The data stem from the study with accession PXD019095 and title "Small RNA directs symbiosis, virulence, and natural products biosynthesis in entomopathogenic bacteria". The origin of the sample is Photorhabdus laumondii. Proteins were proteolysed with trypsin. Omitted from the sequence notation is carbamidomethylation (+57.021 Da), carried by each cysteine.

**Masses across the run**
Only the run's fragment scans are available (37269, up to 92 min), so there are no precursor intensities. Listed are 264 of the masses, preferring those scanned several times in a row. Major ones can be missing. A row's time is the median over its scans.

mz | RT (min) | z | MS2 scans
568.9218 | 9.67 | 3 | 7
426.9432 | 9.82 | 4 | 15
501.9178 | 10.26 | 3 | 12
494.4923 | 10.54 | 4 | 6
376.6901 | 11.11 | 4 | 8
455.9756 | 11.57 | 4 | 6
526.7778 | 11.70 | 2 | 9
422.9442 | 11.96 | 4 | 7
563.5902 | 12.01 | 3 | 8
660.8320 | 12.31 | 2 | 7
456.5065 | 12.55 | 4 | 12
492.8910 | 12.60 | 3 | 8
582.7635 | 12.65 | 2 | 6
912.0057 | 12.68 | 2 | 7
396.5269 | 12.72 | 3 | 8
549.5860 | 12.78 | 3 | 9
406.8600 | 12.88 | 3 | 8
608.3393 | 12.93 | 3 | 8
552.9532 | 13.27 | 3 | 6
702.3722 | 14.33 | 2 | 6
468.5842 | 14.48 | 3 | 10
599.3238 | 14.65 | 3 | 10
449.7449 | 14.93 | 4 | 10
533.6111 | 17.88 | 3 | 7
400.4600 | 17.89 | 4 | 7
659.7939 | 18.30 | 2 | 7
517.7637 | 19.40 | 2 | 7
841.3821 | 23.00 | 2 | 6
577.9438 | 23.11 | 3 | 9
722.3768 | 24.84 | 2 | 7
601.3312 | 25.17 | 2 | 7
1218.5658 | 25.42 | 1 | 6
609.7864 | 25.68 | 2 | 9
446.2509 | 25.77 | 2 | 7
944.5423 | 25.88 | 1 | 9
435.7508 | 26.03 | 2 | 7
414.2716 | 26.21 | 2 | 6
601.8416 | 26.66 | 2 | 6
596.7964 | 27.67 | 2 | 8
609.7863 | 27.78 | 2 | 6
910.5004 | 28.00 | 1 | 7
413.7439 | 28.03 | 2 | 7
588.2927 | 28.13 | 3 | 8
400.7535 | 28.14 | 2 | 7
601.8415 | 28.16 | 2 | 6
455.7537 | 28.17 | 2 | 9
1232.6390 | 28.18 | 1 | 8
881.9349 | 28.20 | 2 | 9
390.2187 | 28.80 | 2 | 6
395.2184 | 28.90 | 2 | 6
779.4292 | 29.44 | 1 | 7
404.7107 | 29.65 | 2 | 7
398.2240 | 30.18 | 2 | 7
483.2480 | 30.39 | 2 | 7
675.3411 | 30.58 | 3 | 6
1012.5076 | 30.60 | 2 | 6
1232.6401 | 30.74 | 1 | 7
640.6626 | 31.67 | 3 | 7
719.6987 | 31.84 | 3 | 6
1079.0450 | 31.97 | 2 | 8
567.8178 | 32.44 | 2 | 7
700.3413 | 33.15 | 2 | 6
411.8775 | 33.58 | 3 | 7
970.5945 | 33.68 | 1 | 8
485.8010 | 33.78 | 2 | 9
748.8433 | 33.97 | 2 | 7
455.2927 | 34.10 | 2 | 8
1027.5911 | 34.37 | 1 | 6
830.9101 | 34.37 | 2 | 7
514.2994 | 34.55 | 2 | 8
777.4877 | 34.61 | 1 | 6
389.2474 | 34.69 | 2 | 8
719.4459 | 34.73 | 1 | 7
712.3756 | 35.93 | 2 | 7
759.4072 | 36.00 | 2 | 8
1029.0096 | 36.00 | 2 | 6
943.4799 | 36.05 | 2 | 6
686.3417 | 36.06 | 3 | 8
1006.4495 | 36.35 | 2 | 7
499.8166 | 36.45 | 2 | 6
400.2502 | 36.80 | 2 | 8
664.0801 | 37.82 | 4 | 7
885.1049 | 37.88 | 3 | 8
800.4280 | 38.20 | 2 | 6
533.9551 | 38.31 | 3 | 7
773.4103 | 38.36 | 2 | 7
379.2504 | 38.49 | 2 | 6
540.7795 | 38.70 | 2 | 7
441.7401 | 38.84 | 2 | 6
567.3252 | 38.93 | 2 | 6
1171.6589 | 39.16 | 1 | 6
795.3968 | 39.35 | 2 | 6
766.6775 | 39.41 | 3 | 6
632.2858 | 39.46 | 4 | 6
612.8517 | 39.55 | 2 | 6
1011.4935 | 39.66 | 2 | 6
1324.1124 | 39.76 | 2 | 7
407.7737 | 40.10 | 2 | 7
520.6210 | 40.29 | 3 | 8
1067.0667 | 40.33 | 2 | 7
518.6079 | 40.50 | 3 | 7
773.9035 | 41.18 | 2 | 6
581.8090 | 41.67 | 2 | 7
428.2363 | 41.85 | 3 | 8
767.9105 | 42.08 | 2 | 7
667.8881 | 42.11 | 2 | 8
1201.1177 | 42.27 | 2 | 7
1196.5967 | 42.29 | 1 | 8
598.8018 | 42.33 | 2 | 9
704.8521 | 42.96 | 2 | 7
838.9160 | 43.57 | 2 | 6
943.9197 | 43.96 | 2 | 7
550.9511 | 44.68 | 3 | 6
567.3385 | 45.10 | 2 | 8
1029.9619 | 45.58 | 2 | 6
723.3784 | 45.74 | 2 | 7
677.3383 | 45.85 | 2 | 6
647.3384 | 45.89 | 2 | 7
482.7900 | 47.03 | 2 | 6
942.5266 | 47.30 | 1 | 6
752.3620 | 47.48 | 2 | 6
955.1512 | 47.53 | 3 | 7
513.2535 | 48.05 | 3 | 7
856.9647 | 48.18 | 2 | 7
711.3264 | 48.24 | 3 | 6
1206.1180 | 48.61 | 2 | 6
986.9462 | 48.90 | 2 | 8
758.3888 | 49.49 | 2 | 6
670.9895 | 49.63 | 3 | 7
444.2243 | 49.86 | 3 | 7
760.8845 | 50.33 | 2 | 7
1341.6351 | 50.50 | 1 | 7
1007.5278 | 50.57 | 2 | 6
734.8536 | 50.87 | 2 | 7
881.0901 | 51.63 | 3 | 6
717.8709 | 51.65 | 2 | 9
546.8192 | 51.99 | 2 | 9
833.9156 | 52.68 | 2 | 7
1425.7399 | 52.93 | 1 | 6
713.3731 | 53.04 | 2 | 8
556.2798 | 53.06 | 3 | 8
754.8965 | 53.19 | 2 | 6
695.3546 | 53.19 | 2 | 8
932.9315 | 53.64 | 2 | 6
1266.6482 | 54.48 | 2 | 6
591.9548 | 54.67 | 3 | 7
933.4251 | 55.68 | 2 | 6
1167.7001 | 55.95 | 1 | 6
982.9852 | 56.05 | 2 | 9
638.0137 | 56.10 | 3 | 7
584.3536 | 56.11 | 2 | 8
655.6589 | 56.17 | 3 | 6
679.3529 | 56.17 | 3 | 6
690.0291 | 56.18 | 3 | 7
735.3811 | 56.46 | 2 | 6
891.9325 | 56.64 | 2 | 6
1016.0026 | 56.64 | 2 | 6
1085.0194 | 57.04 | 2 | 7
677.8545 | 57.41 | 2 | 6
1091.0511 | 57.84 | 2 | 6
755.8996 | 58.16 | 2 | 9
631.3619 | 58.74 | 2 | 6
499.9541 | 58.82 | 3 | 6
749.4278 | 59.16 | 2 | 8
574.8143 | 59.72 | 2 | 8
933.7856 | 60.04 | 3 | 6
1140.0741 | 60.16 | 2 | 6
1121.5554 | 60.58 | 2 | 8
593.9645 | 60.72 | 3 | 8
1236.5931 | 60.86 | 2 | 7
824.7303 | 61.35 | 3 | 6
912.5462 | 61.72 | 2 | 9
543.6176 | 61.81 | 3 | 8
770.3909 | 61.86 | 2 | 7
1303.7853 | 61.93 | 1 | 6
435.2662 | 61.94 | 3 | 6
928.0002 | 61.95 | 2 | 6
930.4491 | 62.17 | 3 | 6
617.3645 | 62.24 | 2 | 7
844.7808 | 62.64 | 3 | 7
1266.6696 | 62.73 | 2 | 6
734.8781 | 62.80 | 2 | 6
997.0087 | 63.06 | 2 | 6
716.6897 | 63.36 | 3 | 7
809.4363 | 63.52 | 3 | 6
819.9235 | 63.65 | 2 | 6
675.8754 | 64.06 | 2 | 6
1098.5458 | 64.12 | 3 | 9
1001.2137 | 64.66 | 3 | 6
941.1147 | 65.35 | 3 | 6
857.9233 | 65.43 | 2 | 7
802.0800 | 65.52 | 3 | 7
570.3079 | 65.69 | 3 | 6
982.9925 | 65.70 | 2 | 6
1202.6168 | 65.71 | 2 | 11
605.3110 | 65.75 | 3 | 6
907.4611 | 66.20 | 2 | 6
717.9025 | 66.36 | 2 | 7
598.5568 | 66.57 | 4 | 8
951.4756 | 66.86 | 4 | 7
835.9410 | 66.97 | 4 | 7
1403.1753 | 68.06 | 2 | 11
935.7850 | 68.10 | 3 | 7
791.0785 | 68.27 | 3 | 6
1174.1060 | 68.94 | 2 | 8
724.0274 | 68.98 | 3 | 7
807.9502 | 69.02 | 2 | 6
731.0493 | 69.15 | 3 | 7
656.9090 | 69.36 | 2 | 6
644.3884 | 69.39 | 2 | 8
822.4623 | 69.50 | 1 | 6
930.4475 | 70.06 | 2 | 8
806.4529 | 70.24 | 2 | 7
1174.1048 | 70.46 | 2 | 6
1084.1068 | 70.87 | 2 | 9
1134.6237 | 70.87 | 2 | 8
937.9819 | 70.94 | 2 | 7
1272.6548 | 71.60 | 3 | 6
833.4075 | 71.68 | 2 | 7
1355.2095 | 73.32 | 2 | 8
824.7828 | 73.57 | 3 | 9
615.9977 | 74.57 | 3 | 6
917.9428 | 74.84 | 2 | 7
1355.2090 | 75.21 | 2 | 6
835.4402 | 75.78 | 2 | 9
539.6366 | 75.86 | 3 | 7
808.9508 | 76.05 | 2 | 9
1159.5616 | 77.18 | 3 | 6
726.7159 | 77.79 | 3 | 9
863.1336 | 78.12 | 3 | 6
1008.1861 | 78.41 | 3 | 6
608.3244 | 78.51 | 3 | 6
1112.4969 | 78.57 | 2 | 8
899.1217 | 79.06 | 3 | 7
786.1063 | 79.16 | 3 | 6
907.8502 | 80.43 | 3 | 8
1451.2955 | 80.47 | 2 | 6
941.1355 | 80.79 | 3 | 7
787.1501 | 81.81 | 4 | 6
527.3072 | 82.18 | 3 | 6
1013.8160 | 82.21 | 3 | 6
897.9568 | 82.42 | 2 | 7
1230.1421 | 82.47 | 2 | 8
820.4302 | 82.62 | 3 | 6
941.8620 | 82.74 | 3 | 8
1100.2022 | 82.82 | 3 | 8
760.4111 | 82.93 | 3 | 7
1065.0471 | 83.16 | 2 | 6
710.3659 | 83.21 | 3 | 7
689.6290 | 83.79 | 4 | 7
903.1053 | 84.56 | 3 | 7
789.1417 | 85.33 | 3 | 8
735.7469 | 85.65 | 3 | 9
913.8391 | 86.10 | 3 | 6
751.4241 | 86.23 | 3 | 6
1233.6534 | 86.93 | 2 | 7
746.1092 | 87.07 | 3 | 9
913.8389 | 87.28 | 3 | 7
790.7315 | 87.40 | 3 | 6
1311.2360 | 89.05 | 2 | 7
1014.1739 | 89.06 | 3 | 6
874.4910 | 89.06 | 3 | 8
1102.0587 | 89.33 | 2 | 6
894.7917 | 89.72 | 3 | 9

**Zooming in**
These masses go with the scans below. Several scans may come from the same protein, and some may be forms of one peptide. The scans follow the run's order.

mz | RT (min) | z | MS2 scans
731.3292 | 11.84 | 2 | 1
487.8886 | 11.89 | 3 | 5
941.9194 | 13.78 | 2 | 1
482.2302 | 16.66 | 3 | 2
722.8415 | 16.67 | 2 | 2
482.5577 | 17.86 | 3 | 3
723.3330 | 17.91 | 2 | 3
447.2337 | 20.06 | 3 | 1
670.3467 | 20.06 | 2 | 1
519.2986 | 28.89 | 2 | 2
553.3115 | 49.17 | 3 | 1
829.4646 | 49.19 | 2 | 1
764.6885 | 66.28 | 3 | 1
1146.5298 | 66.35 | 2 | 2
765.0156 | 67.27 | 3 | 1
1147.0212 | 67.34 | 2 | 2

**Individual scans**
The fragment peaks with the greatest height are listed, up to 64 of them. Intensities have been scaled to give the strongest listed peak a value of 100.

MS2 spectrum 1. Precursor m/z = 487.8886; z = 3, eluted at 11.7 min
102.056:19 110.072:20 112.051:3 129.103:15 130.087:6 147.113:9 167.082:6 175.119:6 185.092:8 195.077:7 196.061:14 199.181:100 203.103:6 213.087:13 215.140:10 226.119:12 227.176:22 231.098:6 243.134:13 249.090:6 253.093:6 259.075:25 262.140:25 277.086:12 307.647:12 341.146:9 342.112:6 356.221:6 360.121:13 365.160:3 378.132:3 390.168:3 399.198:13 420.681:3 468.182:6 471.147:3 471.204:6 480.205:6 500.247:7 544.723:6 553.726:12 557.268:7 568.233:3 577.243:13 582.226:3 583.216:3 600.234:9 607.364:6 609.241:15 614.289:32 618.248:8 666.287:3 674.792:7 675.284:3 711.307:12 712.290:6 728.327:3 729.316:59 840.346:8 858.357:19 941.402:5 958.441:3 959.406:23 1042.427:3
Matched peaks: y1 (147.113), y2 (262.140), y3 (399.198), y4 (500.247), y5 (557.268), y6 (614.289), y6++ (307.647), y7 (729.316), y7++ (365.160), y8 (858.357), y9 (959.406), y9++ (480.205), y10++ (553.726), y11++ (618.248), y12++ (674.792), b2 (227.176), b3 (356.221), y1-H2O (129.103), y1-NH3 (130.087), y7-H2O (711.307), y7-NH3 (712.290), y8-H2O (840.346), y8-H2O++ (420.681), y9-H2O (941.402), y9-H2O++ (471.204), y10-H2O++ (544.723), y11-H2O++ (609.241), a2 (199.181), int(TE-CO) (203.103), int(TE-H2O) (213.087), int(IE-CO) (215.140), int(TE) (231.098), int(IE) (243.134), int(M(ox)T) (249.090), int(HD) (253.093), int(EM(ox)-H2O) (259.075), int(EM(ox)) (277.086), int(EM(ox)T-H2O) (360.121), int(EM(ox)T) (378.132), int(IEM(ox)) (390.168), imm E (102.056), imm H (110.072), y12++ isotope (675.284)
Rank 1: IIEM(ox)TEN(deam)GGTHDK (99%)
Protein: 3-hydroxydecanoyl-[acyl-carrier-protein] dehydratase (fabA, Q7MB46)

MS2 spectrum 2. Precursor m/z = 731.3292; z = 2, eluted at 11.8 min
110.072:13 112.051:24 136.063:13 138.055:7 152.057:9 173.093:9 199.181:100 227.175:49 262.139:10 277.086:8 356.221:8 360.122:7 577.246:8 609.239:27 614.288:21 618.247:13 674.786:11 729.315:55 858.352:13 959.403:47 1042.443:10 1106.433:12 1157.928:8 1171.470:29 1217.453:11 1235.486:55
Same neutral mass as scan 1, in a different charge state and at about the same time. The peaks in common include scan 1's b3, y2, y6, y7, y8, y9, y11++ and y12++.
Matched peaks: y2 (262.139), y6 (614.288), y7 (729.315), y8 (858.352), y9 (959.403), y10 (1106.433), y11 (1235.486), y11++ (618.247), y12++ (674.786), b2 (227.175), b3 (356.221), y10-CH4SO (1042.443), y11-CH4SO (1171.470), y11-H2O++ (609.239), a2 (199.181), int(EM(ox)) (277.086), imm H (110.072)
Rank 1: IIEM(ox)TEN(deam)GGTHDK (98%)
Protein: 3-hydroxydecanoyl-[acyl-carrier-protein] dehydratase (fabA, Q7MB46)

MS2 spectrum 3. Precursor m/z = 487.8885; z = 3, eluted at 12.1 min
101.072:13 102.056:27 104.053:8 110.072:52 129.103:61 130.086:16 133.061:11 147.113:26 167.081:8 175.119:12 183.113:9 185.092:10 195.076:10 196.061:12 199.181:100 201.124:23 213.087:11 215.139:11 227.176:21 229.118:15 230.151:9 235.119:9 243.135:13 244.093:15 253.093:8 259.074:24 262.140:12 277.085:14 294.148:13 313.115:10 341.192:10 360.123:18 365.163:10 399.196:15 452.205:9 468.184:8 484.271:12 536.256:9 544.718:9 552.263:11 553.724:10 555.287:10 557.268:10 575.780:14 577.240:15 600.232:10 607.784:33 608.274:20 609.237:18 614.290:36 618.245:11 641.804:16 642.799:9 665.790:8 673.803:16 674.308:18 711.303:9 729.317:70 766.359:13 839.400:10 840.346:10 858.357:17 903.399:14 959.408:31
The same neutral mass as scan 2, at another charge and at about the same time. Recurring here: that scan's b2, y2, y6, y7, y8, y9 and y11++.
Matched peaks: y1 (147.113), y2 (262.140), y3 (399.196), y5 (557.268), y6 (614.290), y7 (729.317), y7++ (365.163), y8 (858.357), y9 (959.408), y10++ (553.724), y11++ (618.245), b2 (227.176), y1-H2O (129.103), y1-NH3 (130.086), y7-H2O (711.303), y8-H2O (840.346), y10-H2O++ (544.718), y11-H2O++ (609.237), a2 (199.181), int(IE-CO) (215.139), int(IE) (243.135), int(HD) (253.093), int(EM(ox)-H2O) (259.074), int(EM(ox)) (277.085), imm E (102.056), imm M (104.053), imm H (110.072)
Rank 1: IIEM(ox)TEN(deam)GGTHDK (99%)
Protein: 3-hydroxydecanoyl-[acyl-carrier-protein] dehydratase (fabA, Q7MB46)

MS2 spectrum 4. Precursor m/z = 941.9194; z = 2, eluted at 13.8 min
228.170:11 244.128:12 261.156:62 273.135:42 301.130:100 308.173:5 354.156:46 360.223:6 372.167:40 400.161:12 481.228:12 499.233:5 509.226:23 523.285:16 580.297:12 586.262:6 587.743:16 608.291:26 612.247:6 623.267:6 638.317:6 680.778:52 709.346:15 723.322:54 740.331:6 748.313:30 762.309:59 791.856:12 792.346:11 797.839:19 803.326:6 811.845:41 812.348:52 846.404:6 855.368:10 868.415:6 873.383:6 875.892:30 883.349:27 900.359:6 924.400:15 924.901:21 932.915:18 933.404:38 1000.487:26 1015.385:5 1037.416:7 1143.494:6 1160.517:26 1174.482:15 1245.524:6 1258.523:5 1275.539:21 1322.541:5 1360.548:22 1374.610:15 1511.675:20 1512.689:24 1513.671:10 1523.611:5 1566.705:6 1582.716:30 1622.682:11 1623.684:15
Matched peaks: nothing assigned
Rank 1: no reliable match

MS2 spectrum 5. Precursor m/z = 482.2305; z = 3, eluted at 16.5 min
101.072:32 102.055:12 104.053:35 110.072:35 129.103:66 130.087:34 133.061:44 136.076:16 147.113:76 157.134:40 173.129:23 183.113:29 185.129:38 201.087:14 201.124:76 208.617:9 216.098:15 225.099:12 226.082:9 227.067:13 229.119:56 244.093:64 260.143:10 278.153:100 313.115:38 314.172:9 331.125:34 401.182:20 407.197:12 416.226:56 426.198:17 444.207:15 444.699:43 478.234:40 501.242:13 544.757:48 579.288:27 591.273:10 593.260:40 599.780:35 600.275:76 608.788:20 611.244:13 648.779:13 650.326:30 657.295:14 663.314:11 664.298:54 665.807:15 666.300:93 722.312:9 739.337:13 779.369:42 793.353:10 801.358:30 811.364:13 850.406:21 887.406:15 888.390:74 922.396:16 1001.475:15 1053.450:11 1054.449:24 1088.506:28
Matched peaks: y1 (147.113), y12++ (666.300), b8 (888.390), y1-H2O (129.103), y1-NH3 (130.087), y12-H2O++ (657.295), imm E (102.055), imm M (104.053), imm H (110.072)
Rank 1: IIEMTENGGTHDK (85%)
Protein: 3-hydroxydecanoyl-[acyl-carrier-protein] dehydratase (fabA, Q7MB46)
Probably co-isolated: IDQSISHANAEMK, charge 3, m/z 481.90; its peaks: b2 (229.119), y2 (278.153), y3 (407.197), b4 (444.207), y4 (478.234), y6 (663.314), y8 (887.406)

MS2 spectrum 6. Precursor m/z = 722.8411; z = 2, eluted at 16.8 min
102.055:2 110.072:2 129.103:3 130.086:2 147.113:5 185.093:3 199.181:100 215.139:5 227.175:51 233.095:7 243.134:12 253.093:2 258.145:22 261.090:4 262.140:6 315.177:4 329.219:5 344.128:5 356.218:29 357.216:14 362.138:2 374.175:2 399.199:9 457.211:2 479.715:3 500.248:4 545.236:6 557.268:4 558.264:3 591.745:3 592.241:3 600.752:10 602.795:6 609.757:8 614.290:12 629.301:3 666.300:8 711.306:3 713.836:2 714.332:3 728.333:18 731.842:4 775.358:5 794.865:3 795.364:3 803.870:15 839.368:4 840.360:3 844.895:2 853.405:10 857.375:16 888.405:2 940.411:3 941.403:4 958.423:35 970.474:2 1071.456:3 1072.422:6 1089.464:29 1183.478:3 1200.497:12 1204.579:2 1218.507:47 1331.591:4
Compared with scan 3, the neutral mass is about 16.98 Da lighter. Shared peaks include scan 3's b2, y1, y2, y3, y5 and y6. Moved by the same mass, divided by the ion's charge: scan 3's y10++ to 545.236, y11++ to 609.757.
Matched peaks: y1 (147.113), y2 (262.140), y3 (399.199), y4 (500.248), y5 (557.268), y6 (614.290), y7 (728.333), y8 (857.375), y9 (958.423), y9++ (479.715), y10 (1089.464), y10++ (545.236), y11 (1218.507), y11++ (609.757), y12 (1331.591), y12++ (666.300), b2 (227.175), b3 (356.218), y1-H2O (129.103), y1-NH3 (130.086), y7-NH3 (711.306), y8-H2O (839.368), y9-H2O (940.411), y9-NH3 (941.403), y10-H2O (1071.456), y11-H2O (1200.497), y11-H2O++ (600.752), a2 (199.181), prec-H2O++ (713.836), prec-NH3++ (714.332), int(IE-CO) (215.139), int(MT) (233.095), int(IE) (243.134), int(HD) (253.093), int(EM) (261.090), int(EMT-H2O) (344.128), int(EMT) (362.138), int(IEM) (374.175), imm E (102.055), imm H (110.072), b3 isotope (357.216), y5 isotope (558.264), y8-H2O isotope (840.360)
Rank 1: IIEMTENGGTHDK (99%)
Protein: 3-hydroxydecanoyl-[acyl-carrier-protein] dehydratase (fabA, Q7MB46)

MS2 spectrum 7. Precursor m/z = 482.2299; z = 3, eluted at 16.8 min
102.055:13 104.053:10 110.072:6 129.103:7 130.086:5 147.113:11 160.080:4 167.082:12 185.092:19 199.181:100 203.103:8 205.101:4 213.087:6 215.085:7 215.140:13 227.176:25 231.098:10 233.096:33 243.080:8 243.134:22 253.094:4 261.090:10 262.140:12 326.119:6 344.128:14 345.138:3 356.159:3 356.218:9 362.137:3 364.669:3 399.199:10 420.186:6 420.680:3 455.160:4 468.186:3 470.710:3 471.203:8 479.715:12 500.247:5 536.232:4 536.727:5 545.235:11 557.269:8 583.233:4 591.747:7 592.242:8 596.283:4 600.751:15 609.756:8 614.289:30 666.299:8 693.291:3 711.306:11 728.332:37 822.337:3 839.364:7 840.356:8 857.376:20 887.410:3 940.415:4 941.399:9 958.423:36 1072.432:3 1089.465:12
The same neutral mass as scan 6, in a different charge state and at about the same time. Shared peaks include that scan's y7, y8, y9, y9++, y10, y10++, y11++ and y12++.
Matched peaks: y1 (147.113), y2 (262.140), y3 (399.199), y4 (500.247), y5 (557.269), y6 (614.289), y7 (728.332), y7++ (364.669), y8 (857.376), y9 (958.423), y9++ (479.715), y10 (1089.465), y10++ (545.235), y11++ (609.756), y12++ (666.299), b2 (227.176), b3 (356.218), y1-H2O (129.103), y1-NH3 (130.086), y6-H2O (596.283), y7-NH3 (711.306), y7-NH3++ (356.159), y8-H2O (839.364), y8-NH3 (840.356), y8-H2O++ (420.186), y8-NH3++ (420.680), y9-H2O (940.415), y9-NH3 (941.399), y9-H2O++ (470.710), y9-NH3++ (471.203), y10-NH3 (1072.432), y10-H2O++ (536.232), y10-NH3++ (536.727), y11-H2O++ (600.751), a2 (199.181), int(TE-CO) (203.103), int(MT-CO) (205.101), int(TE-H2O) (213.087), int(MT-H2O) (215.085), int(IE-CO) (215.140), int(TE) (231.098), int(MT) (233.096), int(EM-H2O) (243.080), int(IE) (243.134), int(HD) (253.094), int(EM) (261.090), int(EMT-H2O) (344.128), int(TEN) (345.138), int(EMT) (362.137), imm E (102.055), imm M (104.053), imm H (110.072)
Rank 1: IIEMTENGGTHDK (99%)
Protein: 3-hydroxydecanoyl-[acyl-carrier-protein] dehydratase (fabA, Q7MB46)

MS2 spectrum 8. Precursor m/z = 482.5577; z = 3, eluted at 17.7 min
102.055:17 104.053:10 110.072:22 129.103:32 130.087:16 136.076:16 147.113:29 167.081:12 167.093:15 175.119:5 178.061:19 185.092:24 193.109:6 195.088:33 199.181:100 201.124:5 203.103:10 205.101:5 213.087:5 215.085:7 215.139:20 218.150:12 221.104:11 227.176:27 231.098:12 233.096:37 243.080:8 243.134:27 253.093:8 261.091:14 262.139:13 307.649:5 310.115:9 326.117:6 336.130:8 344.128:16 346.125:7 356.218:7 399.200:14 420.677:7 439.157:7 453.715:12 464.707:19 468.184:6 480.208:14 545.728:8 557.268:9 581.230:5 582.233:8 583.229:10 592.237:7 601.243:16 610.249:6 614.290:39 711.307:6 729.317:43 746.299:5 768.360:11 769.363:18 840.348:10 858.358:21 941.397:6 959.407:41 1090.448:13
Against scan 7, the neutral mass is about 0.98 Da heavier. Shared peaks include that scan's b2, b3, y1, y2, y3, y5 and y6. Moved by the same mass, divided by the ion's charge: that scan's y7 to 729.317, y8 to 858.358, y9 to 959.407, y9++ to 480.208, y10 to 1090.448.
Matched peaks: y1 (147.113), y2 (262.139), y3 (399.200), y5 (557.268), y6 (614.290), y6++ (307.649), y7 (729.317), y8 (858.358), y9 (959.407), y9++ (480.208), y10 (1090.448), y10++ (545.728), y11++ (610.249), b2 (227.176), b3 (356.218), y1-H2O (129.103), y1-NH3 (130.087), y7-H2O (711.307), y8-H2O (840.348), y8-H2O++ (420.677), y9-H2O (941.397), y11-H2O++ (601.243), a2 (199.181), int(TE-CO) (203.103), int(MT-CO) (205.101), int(TE-H2O) (213.087), int(MT-H2O) (215.085), int(IE-CO) (215.139), int(TE) (231.098), int(MT) (233.096), int(EM-H2O) (243.080), int(IE) (243.134), int(HD) (253.093), int(EM) (261.091), int(TEN(deam)) (346.125), imm E (102.055), imm M (104.053), imm H (110.072)
Rank 1: IIEMTEN(deam)GGTHDK (99%)
Protein: 3-hydroxydecanoyl-[acyl-carrier-protein] dehydratase (fabA, Q7MB46)

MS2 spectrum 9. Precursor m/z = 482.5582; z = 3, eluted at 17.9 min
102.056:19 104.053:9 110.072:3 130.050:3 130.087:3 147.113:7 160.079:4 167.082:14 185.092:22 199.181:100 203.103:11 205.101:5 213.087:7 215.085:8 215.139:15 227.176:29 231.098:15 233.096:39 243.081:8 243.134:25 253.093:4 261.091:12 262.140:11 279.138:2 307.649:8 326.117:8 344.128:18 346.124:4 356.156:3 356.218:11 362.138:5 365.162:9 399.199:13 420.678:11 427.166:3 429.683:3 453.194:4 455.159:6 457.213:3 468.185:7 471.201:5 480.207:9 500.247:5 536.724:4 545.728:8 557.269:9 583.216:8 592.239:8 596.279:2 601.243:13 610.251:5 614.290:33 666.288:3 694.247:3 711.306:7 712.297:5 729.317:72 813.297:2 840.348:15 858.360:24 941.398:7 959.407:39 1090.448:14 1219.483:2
Same precursor as scan 8 and at about the same time. Shared peaks include that scan's y6++, y7, y8, y9, y9++, y10, y10++ and y11++.
Matched peaks: y1 (147.113), y2 (262.140), y3 (399.199), y4 (500.247), y5 (557.269), y5++ (279.138), y6 (614.290), y6++ (307.649), y7 (729.317), y7++ (365.162), y8 (858.360), y8++ (429.683), y9 (959.407), y9++ (480.207), y10 (1090.448), y10++ (545.728), y11 (1219.483), y11++ (610.251), b2 (227.176), b3 (356.218), y1-NH3 (130.087), y6-H2O (596.279), y7-H2O (711.306), y7-NH3 (712.297), y7-H2O++ (356.156), y8-H2O (840.348), y8-H2O++ (420.678), y9-H2O (941.398), y9-H2O++ (471.201), y10-H2O++ (536.724), y11-H2O++ (601.243), a2 (199.181), int(TE-CO) (203.103), int(MT-CO) (205.101), int(TE-H2O) (213.087), int(MT-H2O) (215.085), int(IE-CO) (215.139), int(TE) (231.098), int(MT) (233.096), int(EM-H2O) (243.081), int(IE) (243.134), int(HD) (253.093), int(EM) (261.091), int(EMT-H2O) (344.128), int(TEN(deam)) (346.124), int(EMT) (362.138), imm E (102.056), imm M (104.053), imm H (110.072)
Rank 1: IIEMTEN(deam)GGTHDK (99%)
Protein: 3-hydroxydecanoyl-[acyl-carrier-protein] dehydratase (fabA, Q7MB46)

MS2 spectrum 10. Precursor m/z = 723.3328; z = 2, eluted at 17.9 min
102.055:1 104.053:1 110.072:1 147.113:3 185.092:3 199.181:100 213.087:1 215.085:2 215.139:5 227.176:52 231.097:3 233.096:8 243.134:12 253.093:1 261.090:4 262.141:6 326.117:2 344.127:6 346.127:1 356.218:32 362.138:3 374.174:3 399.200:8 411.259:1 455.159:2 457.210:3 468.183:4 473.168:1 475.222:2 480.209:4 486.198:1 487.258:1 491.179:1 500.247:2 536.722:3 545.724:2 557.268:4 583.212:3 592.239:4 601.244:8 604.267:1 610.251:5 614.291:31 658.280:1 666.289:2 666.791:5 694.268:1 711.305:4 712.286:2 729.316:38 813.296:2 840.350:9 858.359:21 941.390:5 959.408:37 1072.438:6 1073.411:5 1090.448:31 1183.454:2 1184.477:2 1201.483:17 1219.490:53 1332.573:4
Same neutral mass as scan 8, in a different charge state and at about the same time. Shared peaks include scan 8's y6, y7, y8, y9, y9++, y10, y10++ and y11++.
Matched peaks: y1 (147.113), y2 (262.141), y3 (399.200), y4 (500.247), y5 (557.268), y6 (614.291), y7 (729.316), y8 (858.359), y9 (959.408), y9++ (480.209), y10 (1090.448), y10++ (545.724), y11 (1219.490), y11++ (610.251), y12 (1332.573), y12++ (666.791), b2 (227.176), b3 (356.218), b4 (487.258), y7-H2O (711.305), y7-NH3 (712.286), y8-H2O (840.350), y9-H2O (941.390), y10-H2O (1072.438), y10-H2O++ (536.722), y11-H2O (1201.483), y11-H2O++ (601.244), y12-NH3++ (658.280), a2 (199.181), int(TE-H2O) (213.087), int(MT-H2O) (215.085), int(IE-CO) (215.139), int(TE) (231.097), int(MT) (233.096), int(IE) (243.134), int(HD) (253.093), int(EM) (261.090), int(EMT-H2O) (344.127), int(TEN(deam)) (346.127), int(EMT) (362.138), int(IEM) (374.174), int(IEMT) (475.222), int(EMTE) (491.179), imm E (102.055), imm M (104.053), imm H (110.072)
Rank 1: IIEMTEN(deam)GGTHDK (99%)
Protein: 3-hydroxydecanoyl-[acyl-carrier-protein] dehydratase (fabA, Q7MB46)

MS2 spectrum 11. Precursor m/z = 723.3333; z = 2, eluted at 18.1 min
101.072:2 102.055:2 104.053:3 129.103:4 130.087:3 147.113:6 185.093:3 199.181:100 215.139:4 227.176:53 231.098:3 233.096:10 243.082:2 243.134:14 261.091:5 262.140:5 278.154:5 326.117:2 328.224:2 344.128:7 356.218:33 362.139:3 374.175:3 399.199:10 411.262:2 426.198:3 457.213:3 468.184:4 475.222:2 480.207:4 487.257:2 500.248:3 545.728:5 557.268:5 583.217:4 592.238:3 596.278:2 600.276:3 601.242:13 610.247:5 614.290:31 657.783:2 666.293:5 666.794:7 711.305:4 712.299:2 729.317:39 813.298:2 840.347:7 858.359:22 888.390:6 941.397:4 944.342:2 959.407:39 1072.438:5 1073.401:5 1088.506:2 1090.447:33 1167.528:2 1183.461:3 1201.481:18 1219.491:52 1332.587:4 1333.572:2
Same neutral mass as scan 9, at another charge and at about the same time. The peaks in common include scan 9's y7, y8, y9, y9++, y10, y10++, y11 and y11++.
Matched peaks: y1 (147.113), y2 (262.140), y3 (399.199), y4 (500.248), y5 (557.268), y6 (614.290), y7 (729.317), y8 (858.359), y9 (959.407), y9++ (480.207), y10 (1090.447), y10++ (545.728), y11 (1219.491), y11++ (610.247), y12++ (666.794), b2 (227.176), b3 (356.218), b4 (487.257), y1-H2O (129.103), y1-NH3 (130.087), y6-H2O (596.278), y7-H2O (711.305), y8-H2O (840.347), y9-H2O (941.397), y10-H2O (1072.438), y11-H2O (1201.481), y11-H2O++ (601.242), y12-H2O++ (657.783), a2 (199.181), a3 (328.224), int(IE-CO) (215.139), int(TE) (231.098), int(MT) (233.096), int(EM-H2O) (243.082), int(IE) (243.134), int(EM) (261.091), int(EMT-H2O) (344.128), int(EMT) (362.139), int(IEM) (374.175), int(IEMT) (475.222), imm E (102.055), imm M (104.053), y7-H2O isotope (712.299)
Rank 1: IIEMTEN(deam)GGTHDK (99%)
Protein: 3-hydroxydecanoyl-[acyl-carrier-protein] dehydratase (fabA, Q7MB46)

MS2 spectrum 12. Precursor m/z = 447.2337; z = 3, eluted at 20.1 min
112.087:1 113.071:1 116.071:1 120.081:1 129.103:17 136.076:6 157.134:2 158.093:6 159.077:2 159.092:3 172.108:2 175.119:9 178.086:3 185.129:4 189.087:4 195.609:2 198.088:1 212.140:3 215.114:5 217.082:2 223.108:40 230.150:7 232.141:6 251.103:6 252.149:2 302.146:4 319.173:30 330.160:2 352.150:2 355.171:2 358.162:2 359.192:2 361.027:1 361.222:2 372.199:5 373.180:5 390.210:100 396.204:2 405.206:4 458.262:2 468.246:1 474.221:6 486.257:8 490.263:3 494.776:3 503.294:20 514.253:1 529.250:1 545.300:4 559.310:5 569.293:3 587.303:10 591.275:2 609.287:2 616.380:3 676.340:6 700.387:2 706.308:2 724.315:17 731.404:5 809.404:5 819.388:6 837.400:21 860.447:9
Matched peaks: y1 (175.119), y2 (232.141), y3 (319.173), y4 (390.210), y4++ (195.609), y5 (503.294), y5++ (252.149), y6 (616.380), y7 (731.404), y8 (860.447), y9++ (494.776), y10++ (545.300), b2 (251.103), b3 (352.150), b5 (609.287), b6 (724.315), b7 (837.400), y1-NH3 (158.093), y2-NH3 (215.114), y3-NH3 (302.146), y4-H2O (372.199), y4-NH3 (373.180), b5-H2O (591.275), b6-H2O (706.308), b7-H2O (819.388), a2 (223.108), a7 (809.404), int(IA-CO) (157.134), int(AS) (159.077), int(IA) (185.129), int(TK-H2O) (212.140), int(TK) (230.150), int(EDL) (358.162), int(TKE) (359.192), int(TKED) (474.221), int(KEDL) (486.257), imm R-NH3 (112.087), imm Y (136.076)
Rank 1: SYTKEDLIASGR (99%)
Protein: 3-hydroxydecanoyl-[acyl-carrier-protein] dehydratase (fabA, Q7MB46)

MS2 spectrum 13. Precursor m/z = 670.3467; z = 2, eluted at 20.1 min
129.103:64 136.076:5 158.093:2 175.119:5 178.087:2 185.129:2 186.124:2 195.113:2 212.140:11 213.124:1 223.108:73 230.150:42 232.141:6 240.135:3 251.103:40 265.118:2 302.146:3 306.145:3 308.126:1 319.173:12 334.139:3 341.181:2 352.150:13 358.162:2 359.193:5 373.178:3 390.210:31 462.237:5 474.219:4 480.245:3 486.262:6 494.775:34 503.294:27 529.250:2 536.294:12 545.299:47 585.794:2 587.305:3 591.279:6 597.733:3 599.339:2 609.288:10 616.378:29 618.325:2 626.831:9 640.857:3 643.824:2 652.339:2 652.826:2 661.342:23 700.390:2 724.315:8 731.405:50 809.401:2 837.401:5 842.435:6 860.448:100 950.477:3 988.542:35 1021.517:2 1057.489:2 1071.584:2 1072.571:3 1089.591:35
The same neutral mass as scan 12, in a different charge state and at about the same time. Recurring here: that scan's y3, y4, y5, y6, y7, y8, y9++ and y10++.
Matched peaks: y1 (175.119), y2 (232.141), y3 (319.173), y4 (390.210), y5 (503.294), y6 (616.378), y7 (731.405), y8 (860.448), y9 (988.542), y9++ (494.775), y10 (1089.591), y10++ (545.299), y11++ (626.831), b2 (251.103), b3 (352.150), b4 (480.245), b5 (609.288), b6 (724.315), b7 (837.401), b8 (950.477), b9 (1021.517), y1-NH3 (158.093), y3-NH3 (302.146), y5-NH3 (486.262), y8-H2O (842.435), y10-H2O (1071.584), y10-NH3 (1072.571), y10-H2O++ (536.294), b3-H2O (334.139), b4-H2O (462.237), b5-H2O (591.279), a2 (223.108), a7 (809.401), prec-H2O++ (661.342), int(IA) (185.129), int(TK-H2O) (212.140), int(TK) (230.150), int(YT) (265.118), int(TKE-H2O) (341.181), int(EDL) (358.162), int(TKE) (359.193), int(KED) (373.178), int(TKED) (474.219), imm Y (136.076)
Rank 1: SYTKEDLIASGR (99%)
Protein: 3-hydroxydecanoyl-[acyl-carrier-protein] dehydratase (fabA, Q7MB46)

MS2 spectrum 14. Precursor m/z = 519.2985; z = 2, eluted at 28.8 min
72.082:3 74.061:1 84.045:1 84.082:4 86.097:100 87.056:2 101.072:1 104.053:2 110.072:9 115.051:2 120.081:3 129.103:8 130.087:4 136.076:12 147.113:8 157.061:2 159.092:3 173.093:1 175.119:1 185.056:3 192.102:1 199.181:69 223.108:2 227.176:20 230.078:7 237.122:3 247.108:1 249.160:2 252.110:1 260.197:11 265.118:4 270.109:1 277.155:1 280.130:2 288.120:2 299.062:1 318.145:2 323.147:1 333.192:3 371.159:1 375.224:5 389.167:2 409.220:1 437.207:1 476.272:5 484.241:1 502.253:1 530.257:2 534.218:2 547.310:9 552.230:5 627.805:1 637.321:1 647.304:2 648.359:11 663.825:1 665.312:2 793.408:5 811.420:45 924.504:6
Matched peaks: y1 (147.113), y2 (260.197), y3 (375.224), y4 (476.272), y5 (547.310), y6 (648.359), y7 (811.420), y8 (924.504), b2 (227.176), y1-H2O (129.103), y1-NH3 (130.087), y7-H2O (793.408), a2 (199.181), int(TA) (173.093), int(YT-CO) (237.122), int(YT-H2O) (247.108), int(IY-CO) (249.160), int(YT) (265.118), int(ATD-H2O) (270.109), int(IY) (277.155), int(ATD) (288.120), int(TATD) (389.167), int(YTAT) (437.207), imm T (74.061), imm K-NH3 (84.082), imm L/I (86.097), imm Y (136.076)
Rank 1: IIYTATDLK (99%)
Protein: 3-hydroxydecanoyl-[acyl-carrier-protein] dehydratase (fabA, Q7MB46)

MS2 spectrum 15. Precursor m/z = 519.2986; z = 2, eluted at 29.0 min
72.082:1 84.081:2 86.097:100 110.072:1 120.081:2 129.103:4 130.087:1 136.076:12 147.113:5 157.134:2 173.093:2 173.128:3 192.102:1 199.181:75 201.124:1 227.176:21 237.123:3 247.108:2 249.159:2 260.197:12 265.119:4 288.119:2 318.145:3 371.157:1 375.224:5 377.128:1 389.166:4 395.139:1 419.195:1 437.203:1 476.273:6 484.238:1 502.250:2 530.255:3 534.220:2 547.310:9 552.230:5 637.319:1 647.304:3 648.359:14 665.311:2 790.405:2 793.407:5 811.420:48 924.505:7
Same precursor as scan 14 and at about the same time. Recurring here: that scan's y1, y2, y3, y4, y5, y6, y7 and y8.
Matched peaks: y1 (147.113), y2 (260.197), y3 (375.224), y4 (476.273), y5 (547.310), y6 (648.359), y7 (811.420), y8 (924.505), b2 (227.176), y1-H2O (129.103), y1-NH3 (130.087), y7-H2O (793.407), a2 (199.181), int(TA) (173.093), int(YT-CO) (237.123), int(YT-H2O) (247.108), int(YT) (265.119), int(ATD) (288.119), int(TATD) (389.166), int(YTAT) (437.203), imm K-NH3 (84.081), imm L/I (86.097), imm Y (136.076)
Rank 1: IIYTATDLK (99%)
Protein: 3-hydroxydecanoyl-[acyl-carrier-protein] dehydratase (fabA, Q7MB46)

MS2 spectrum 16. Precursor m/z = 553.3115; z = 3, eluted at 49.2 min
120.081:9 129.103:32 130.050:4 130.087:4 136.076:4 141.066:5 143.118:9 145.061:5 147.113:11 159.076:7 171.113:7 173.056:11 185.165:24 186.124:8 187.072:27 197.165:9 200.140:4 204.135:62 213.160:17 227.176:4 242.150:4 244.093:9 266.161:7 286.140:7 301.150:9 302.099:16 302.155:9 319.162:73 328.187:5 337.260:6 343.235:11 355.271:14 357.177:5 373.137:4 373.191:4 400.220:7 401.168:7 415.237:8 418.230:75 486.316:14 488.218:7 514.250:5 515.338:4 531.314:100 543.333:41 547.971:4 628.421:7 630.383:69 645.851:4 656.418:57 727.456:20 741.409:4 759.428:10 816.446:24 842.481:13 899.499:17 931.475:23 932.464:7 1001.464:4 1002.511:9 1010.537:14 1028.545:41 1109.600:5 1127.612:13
Matched peaks: y1 (147.113), y2 (204.135), y3 (319.162), y4 (418.230), y5 (531.314), y5++ (266.161), y6 (630.383), y7 (759.428), y8 (816.446), y9 (931.475), y10 (1002.511), b3 (355.271), b4 (486.316), b5 (543.333), b6 (656.418), b7 (727.456), b8 (842.481), b9 (899.499), b10 (1028.545), b11 (1127.612), y1-H2O (129.103), y1-NH3 (130.087), y2-H2O (186.124), y3-H2O (301.150), y4-H2O (400.220), y7-H2O (741.409), b3-H2O (337.260), b10-H2O (1010.537), b11-H2O (1109.600), a5 (515.338), a6 (628.421), int(GL-CO) (143.118), int(DG-CO) (145.061), int(AD-CO) (159.076), int(GL) (171.113), int(DG) (173.056), int(VL-CO) (185.165), int(AD) (187.072), int(VL) (213.160), int(LI) (227.176), int(GLA) (242.150), int(ADG) (244.093), int(GEV) (286.140), int(DGE) (302.099), int(IMG) (302.155), int(LVD) (328.187), int(GLAD) (357.177), int(ADGE) (373.137), int(MGLA) (373.191), int(DGEV) (401.168), int(LIMG) (415.237), y9 isotope (932.464)
Rank 1: KLIMGLADGEVLVDGK (99%)
Protein: 3-hydroxydecanoyl-[acyl-carrier-protein] dehydratase (fabA, Q7MB46)

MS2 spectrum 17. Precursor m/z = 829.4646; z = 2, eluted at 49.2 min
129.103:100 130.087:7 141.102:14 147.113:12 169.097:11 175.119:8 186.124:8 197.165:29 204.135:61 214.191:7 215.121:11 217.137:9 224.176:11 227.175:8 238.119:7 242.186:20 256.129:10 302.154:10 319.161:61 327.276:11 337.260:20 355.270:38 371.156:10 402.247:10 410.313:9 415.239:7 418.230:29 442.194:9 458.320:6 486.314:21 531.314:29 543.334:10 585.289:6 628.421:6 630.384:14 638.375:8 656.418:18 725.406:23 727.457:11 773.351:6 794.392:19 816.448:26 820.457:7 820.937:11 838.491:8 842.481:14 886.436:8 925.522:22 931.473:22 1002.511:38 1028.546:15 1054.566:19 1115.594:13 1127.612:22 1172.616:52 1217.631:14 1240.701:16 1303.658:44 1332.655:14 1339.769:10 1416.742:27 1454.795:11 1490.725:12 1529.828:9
Same neutral mass as scan 16, at another charge and at about the same time. Shared peaks include scan 16's y2, y3, y4, y5, y6, y8, y9 and y10.
Matched peaks: y1 (147.113), y2 (204.135), y3 (319.161), y4 (418.230), y5 (531.314), y6 (630.384), y8 (816.448), y9 (931.473), y10 (1002.511), y11 (1115.594), y12 (1172.616), y13 (1303.658), y14 (1416.742), y15 (1529.828), b2 (242.186), b3 (355.270), b4 (486.314), b5 (543.334), b6 (656.418), b7 (727.457), b8 (842.481), b10 (1028.546), b11 (1127.612), b12 (1240.701), b13 (1339.769), b14 (1454.795), y1-H2O (129.103), y1-NH3 (130.087), y2-H2O (186.124), b2-H2O (224.176), b3-H2O (337.260), a2 (214.191), a3 (327.276), a4 (458.320), a6 (628.421), prec-H2O++ (820.457), int(LI) (227.175), int(IMG) (302.154), int(LIMG) (415.239)
Rank 1: KLIMGLADGEVLVDGK (99%)
Protein: 3-hydroxydecanoyl-[acyl-carrier-protein] dehydratase (fabA, Q7MB46)

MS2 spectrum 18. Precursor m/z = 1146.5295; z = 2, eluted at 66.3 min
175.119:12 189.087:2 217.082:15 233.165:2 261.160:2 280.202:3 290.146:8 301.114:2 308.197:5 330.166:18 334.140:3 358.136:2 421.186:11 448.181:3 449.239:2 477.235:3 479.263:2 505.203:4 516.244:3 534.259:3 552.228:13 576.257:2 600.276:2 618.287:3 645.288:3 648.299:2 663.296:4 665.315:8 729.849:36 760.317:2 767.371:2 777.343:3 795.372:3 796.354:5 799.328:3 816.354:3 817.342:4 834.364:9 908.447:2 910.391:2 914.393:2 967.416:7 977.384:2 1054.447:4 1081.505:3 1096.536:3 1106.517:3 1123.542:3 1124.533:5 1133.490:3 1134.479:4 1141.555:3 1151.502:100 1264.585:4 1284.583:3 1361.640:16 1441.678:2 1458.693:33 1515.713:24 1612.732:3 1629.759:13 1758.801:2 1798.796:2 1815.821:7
Matched peaks: y1 (175.119), y2 (290.146), y3 (421.186), y4 (552.228), y5 (665.315), y6 (796.354), y7 (910.391), y8 (967.416), y9 (1054.447), y10 (1151.502), y10++ (576.257), y11 (1264.585), y12 (1361.640), y13 (1458.693), y13++ (729.849), y14 (1515.713), y15 (1629.759), y16 (1758.801), y17 (1815.821), b2 (217.082), b3 (330.166), b4 (477.235), b5 (534.259), b6 (663.296), b7 (777.343), b8 (834.364), b11 (1141.555), y10-H2O (1133.490), y10-NH3 (1134.479), y13-NH3 (1441.678), y15-NH3 (1612.732), y17-NH3 (1798.796), b5-H2O (516.244), b6-H2O (645.288), b7-NH3 (760.317), b8-H2O (816.354), b8-NH3 (817.342), b9-NH3 (914.393), b11-H2O (1123.542), b11-NH3 (1124.533), a2 (189.087), a4 (449.239), int(LF-CO) (233.165), int(LF) (261.160), int(GEN) (301.114), int(PPL) (308.197), int(FGE) (334.140), int(GENG) (358.136), int(FGEN) (448.181), int(PSGNML) (600.276)
Rank 1: SELFGENGPPLPSGNMLMMDR (99%)
Protein: 3-hydroxydecanoyl-[acyl-carrier-protein] dehydratase (fabA, Q7MB46)

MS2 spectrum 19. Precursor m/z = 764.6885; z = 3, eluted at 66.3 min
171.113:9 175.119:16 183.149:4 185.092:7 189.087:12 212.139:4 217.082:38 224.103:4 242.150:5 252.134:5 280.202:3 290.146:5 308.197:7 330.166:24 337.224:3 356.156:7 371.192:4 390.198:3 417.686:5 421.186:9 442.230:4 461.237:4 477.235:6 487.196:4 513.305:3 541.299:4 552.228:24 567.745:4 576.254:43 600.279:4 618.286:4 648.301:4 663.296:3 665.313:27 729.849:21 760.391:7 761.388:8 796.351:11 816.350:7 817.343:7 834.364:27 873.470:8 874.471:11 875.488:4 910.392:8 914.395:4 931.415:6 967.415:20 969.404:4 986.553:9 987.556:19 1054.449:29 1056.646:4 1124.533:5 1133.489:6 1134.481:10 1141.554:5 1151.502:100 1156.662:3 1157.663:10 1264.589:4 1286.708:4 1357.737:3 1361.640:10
Same neutral mass as scan 18, at another charge and at about the same time. Recurring here: that scan's y7, y8, y9, y10, y10++, y11, y12 and y13++.
Matched peaks: y1 (175.119), y2 (290.146), y3 (421.186), y4 (552.228), y5 (665.313), y6 (796.351), y7 (910.392), y8 (967.415), y9 (1054.449), y10 (1151.502), y10++ (576.254), y11 (1264.589), y12 (1361.640), y13++ (729.849), b2 (217.082), b3 (330.166), b4 (477.235), b6 (663.296), b8 (834.364), b9 (931.415), b11 (1141.554), y10-H2O (1133.489), y10-NH3 (1134.481), y10-NH3++ (567.745), b8-H2O (816.350), b8-NH3 (817.343), b9-NH3 (914.395), b11-NH3 (1124.533), a2 (189.087), int(PS) (185.092), int(GPP) (252.134), int(PPL) (308.197), int(PSGN) (356.156), int(PSGNM) (487.196), int(PSGNML) (600.279)
Rank 1: SELFGENGPPLPSGNMLMMDR (99%)
Protein: 3-hydroxydecanoyl-[acyl-carrier-protein] dehydratase (fabA, Q7MB46)
Probably co-isolated: VAAEGIILAEVAADGK, charge 2, m/z 763.93; its peaks: b2 (171.113), b3 (242.150), b4 (371.192), y4 (390.198), y5 (461.237), b6 (541.299), y8 (760.391), y9 (873.470), y10 (986.553), y12 (1156.662)

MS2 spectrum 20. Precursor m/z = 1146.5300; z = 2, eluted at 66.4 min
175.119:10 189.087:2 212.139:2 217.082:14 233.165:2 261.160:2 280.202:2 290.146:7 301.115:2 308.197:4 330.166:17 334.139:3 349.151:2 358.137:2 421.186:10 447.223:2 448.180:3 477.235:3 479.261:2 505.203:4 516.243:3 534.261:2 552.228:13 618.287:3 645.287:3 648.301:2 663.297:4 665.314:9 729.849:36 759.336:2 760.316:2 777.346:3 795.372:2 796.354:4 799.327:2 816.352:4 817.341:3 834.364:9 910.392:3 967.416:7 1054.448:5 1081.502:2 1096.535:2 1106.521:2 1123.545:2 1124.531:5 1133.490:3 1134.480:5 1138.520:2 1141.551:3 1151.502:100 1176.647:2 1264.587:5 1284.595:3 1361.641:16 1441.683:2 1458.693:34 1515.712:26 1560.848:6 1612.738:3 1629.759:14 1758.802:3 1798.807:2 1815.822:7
Same precursor as scan 18 and at about the same time. The peaks in common include scan 18's y11, y12, y13, y13++, y14, y15, y16 and y17.
Matched peaks: y1 (175.119), y2 (290.146), y3 (421.186), y4 (552.228), y5 (665.314), y6 (796.354), y7 (910.392), y8 (967.416), y9 (1054.448), y10 (1151.502), y11 (1264.587), y12 (1361.641), y13 (1458.693), y13++ (729.849), y14 (1515.712), y15 (1629.759), y16 (1758.802), y17 (1815.822), b2 (217.082), b3 (330.166), b4 (477.235), b5 (534.261), b6 (663.297), b7 (777.346), b8 (834.364), b11 (1141.551), y10-H2O (1133.490), y10-NH3 (1134.480), y15-NH3 (1612.738), y17-NH3 (1798.807), b5-H2O (516.243), b6-H2O (645.287), b7-H2O (759.336), b7-NH3 (760.316), b8-H2O (816.352), b8-NH3 (817.341), b11-H2O (1123.545), b11-NH3 (1124.531), a2 (189.087), int(LF-CO) (233.165), int(LF) (261.160), int(GEN) (301.115), int(PPL) (308.197), int(FGE) (334.139), int(GENG) (358.137), int(ELFG) (447.223), int(FGEN) (448.180)
Rank 1: SELFGENGPPLPSGNMLMMDR (99%)
Protein: 3-hydroxydecanoyl-[acyl-carrier-protein] dehydratase (fabA, Q7MB46)

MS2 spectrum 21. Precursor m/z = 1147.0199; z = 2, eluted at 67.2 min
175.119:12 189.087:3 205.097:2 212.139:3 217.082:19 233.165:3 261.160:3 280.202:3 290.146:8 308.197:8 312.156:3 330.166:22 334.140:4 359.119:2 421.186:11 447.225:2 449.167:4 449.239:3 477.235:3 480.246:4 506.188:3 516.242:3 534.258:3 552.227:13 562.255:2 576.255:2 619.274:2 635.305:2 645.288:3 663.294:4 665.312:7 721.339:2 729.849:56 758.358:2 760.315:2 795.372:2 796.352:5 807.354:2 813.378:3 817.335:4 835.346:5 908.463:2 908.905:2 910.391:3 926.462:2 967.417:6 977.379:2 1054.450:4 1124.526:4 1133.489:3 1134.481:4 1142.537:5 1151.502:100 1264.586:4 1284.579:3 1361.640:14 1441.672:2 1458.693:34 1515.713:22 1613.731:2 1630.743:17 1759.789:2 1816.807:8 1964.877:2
Relative to scan 20, the neutral mass is about 0.98 Da heavier. Recurring here: that scan's y8, y9, y10, y11, y12, y13, y13++ and y14. Moved by the same mass: that scan's b8 to 835.346, b11 to 1142.537, y15 to 1630.743, y16 to 1759.789, y17 to 1816.807.
Matched peaks: y1 (175.119), y2 (290.146), y3 (421.186), y4 (552.227), y5 (665.312), y6 (796.352), y7 (910.391), y8 (967.417), y9 (1054.450), y10 (1151.502), y10++ (576.255), y11 (1264.586), y12 (1361.640), y13 (1458.693), y13++ (729.849), y14 (1515.713), y14++ (758.358), y15 (1630.743), y16 (1759.789), y17 (1816.807), y17++ (908.905), b2 (217.082), b3 (330.166), b4 (477.235), b5 (534.258), b6 (663.294), b8 (835.346), b11 (1142.537), y10-H2O (1133.489), y10-NH3 (1134.481), y13-NH3 (1441.672), y13-NH3++ (721.339), y15-NH3++ (807.354), b3-H2O (312.156), b5-H2O (516.242), b6-H2O (645.288), b7-H2O (760.315), b8-H2O (817.335), b11-H2O (1124.526), a2 (189.087), a4 (449.239), a6 (635.305), int(FG) (205.097), int(LF-CO) (233.165), int(LF) (261.160), int(PPL) (308.197), int(FGE) (334.140), int(GEN(deam)G) (359.119), int(ELFG) (447.225), int(FGEN(deam)) (449.167)
Rank 1: SELFGEN(deam)GPPLPSGNMLMMDR (99%)
Protein: 3-hydroxydecanoyl-[acyl-carrier-protein] dehydratase (fabA, Q7MB46)

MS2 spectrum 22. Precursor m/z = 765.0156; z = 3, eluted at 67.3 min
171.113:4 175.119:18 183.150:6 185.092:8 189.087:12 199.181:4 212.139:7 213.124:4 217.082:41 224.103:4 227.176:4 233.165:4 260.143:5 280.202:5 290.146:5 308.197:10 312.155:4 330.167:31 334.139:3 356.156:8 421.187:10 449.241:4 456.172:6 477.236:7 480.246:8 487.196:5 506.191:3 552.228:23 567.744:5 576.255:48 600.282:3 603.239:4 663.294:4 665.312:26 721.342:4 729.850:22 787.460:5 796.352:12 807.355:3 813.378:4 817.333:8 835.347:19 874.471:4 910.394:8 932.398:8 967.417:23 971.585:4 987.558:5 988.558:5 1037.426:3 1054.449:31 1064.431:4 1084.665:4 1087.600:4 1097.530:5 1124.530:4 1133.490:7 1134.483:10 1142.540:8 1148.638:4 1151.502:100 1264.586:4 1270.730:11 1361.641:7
Matched peaks: y1 (175.119), y2 (290.146), y3 (421.187), y4 (552.228), y5 (665.312), y6 (796.352), y7 (910.394), y8 (967.417), y9 (1054.449), y10 (1151.502), y10++ (576.255), y11 (1264.586), y12 (1361.641), y13++ (729.850), b2 (217.082), b3 (330.167), b4 (477.236), b6 (663.294), b8 (835.347), b9 (932.398), b11 (1142.540), y9-NH3 (1037.426), y10-H2O (1133.490), y10-NH3 (1134.483), y10-NH3++ (567.744), y13-NH3++ (721.342), y15-NH3++ (807.355), b3-H2O (312.155), b8-H2O (817.333), b11-H2O (1124.530), a2 (189.087), a4 (449.241), int(PS) (185.092), int(PPL) (308.197), int(FGE) (334.139), int(PSGN) (356.156), int(PSGNM) (487.196), int(PSGNML) (600.282)
Rank 1: SELFGEN(deam)GPPLPSGNMLMMDR (40%)
Protein: 3-hydroxydecanoyl-[acyl-carrier-protein] dehydratase (fabA, Q7MB46), if the peptide is right

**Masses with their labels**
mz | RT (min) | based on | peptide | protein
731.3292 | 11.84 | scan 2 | IIEM(ox)TEN(deam)GGTHDK | fabA
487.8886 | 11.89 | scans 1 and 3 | IIEM(ox)TEN(deam)GGTHDK | fabA
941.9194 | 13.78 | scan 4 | unknown | -
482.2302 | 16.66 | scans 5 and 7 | IIEMTENGGTHDK | fabA
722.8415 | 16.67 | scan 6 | IIEMTENGGTHDK | fabA
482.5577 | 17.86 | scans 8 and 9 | IIEMTEN(deam)GGTHDK | fabA
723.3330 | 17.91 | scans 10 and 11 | IIEMTEN(deam)GGTHDK | fabA
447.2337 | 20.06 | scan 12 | SYTKEDLIASGR | fabA
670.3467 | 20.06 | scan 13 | SYTKEDLIASGR | fabA
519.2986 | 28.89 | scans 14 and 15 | IIYTATDLK | fabA
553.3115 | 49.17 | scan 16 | KLIMGLADGEVLVDGK | fabA
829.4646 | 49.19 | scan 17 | KLIMGLADGEVLVDGK | fabA
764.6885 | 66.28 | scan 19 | SELFGENGPPLPSGNMLMMDR | fabA
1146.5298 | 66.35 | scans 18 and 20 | SELFGENGPPLPSGNMLMMDR | fabA
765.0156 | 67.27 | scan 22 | SELFGEN(deam)GPPLPSGNMLMMDR (only a guess) | fabA, if the peptide is right
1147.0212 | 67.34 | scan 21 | SELFGEN(deam)GPPLPSGNMLMMDR | fabA

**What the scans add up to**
- Scans 1, 2, 3, 5, 6, 7, 8, 9, 10, 11, 12, 13, 14, 15, 16, 17, 18, 19, 20 and 21: 5 peptides of 3-hydroxydecanoyl-[acyl-carrier-protein] dehydratase (fabA, Q7MB46). These scans cover residues 7-52 and 138-162 of its 172 residues. Scan 22 may belong here too.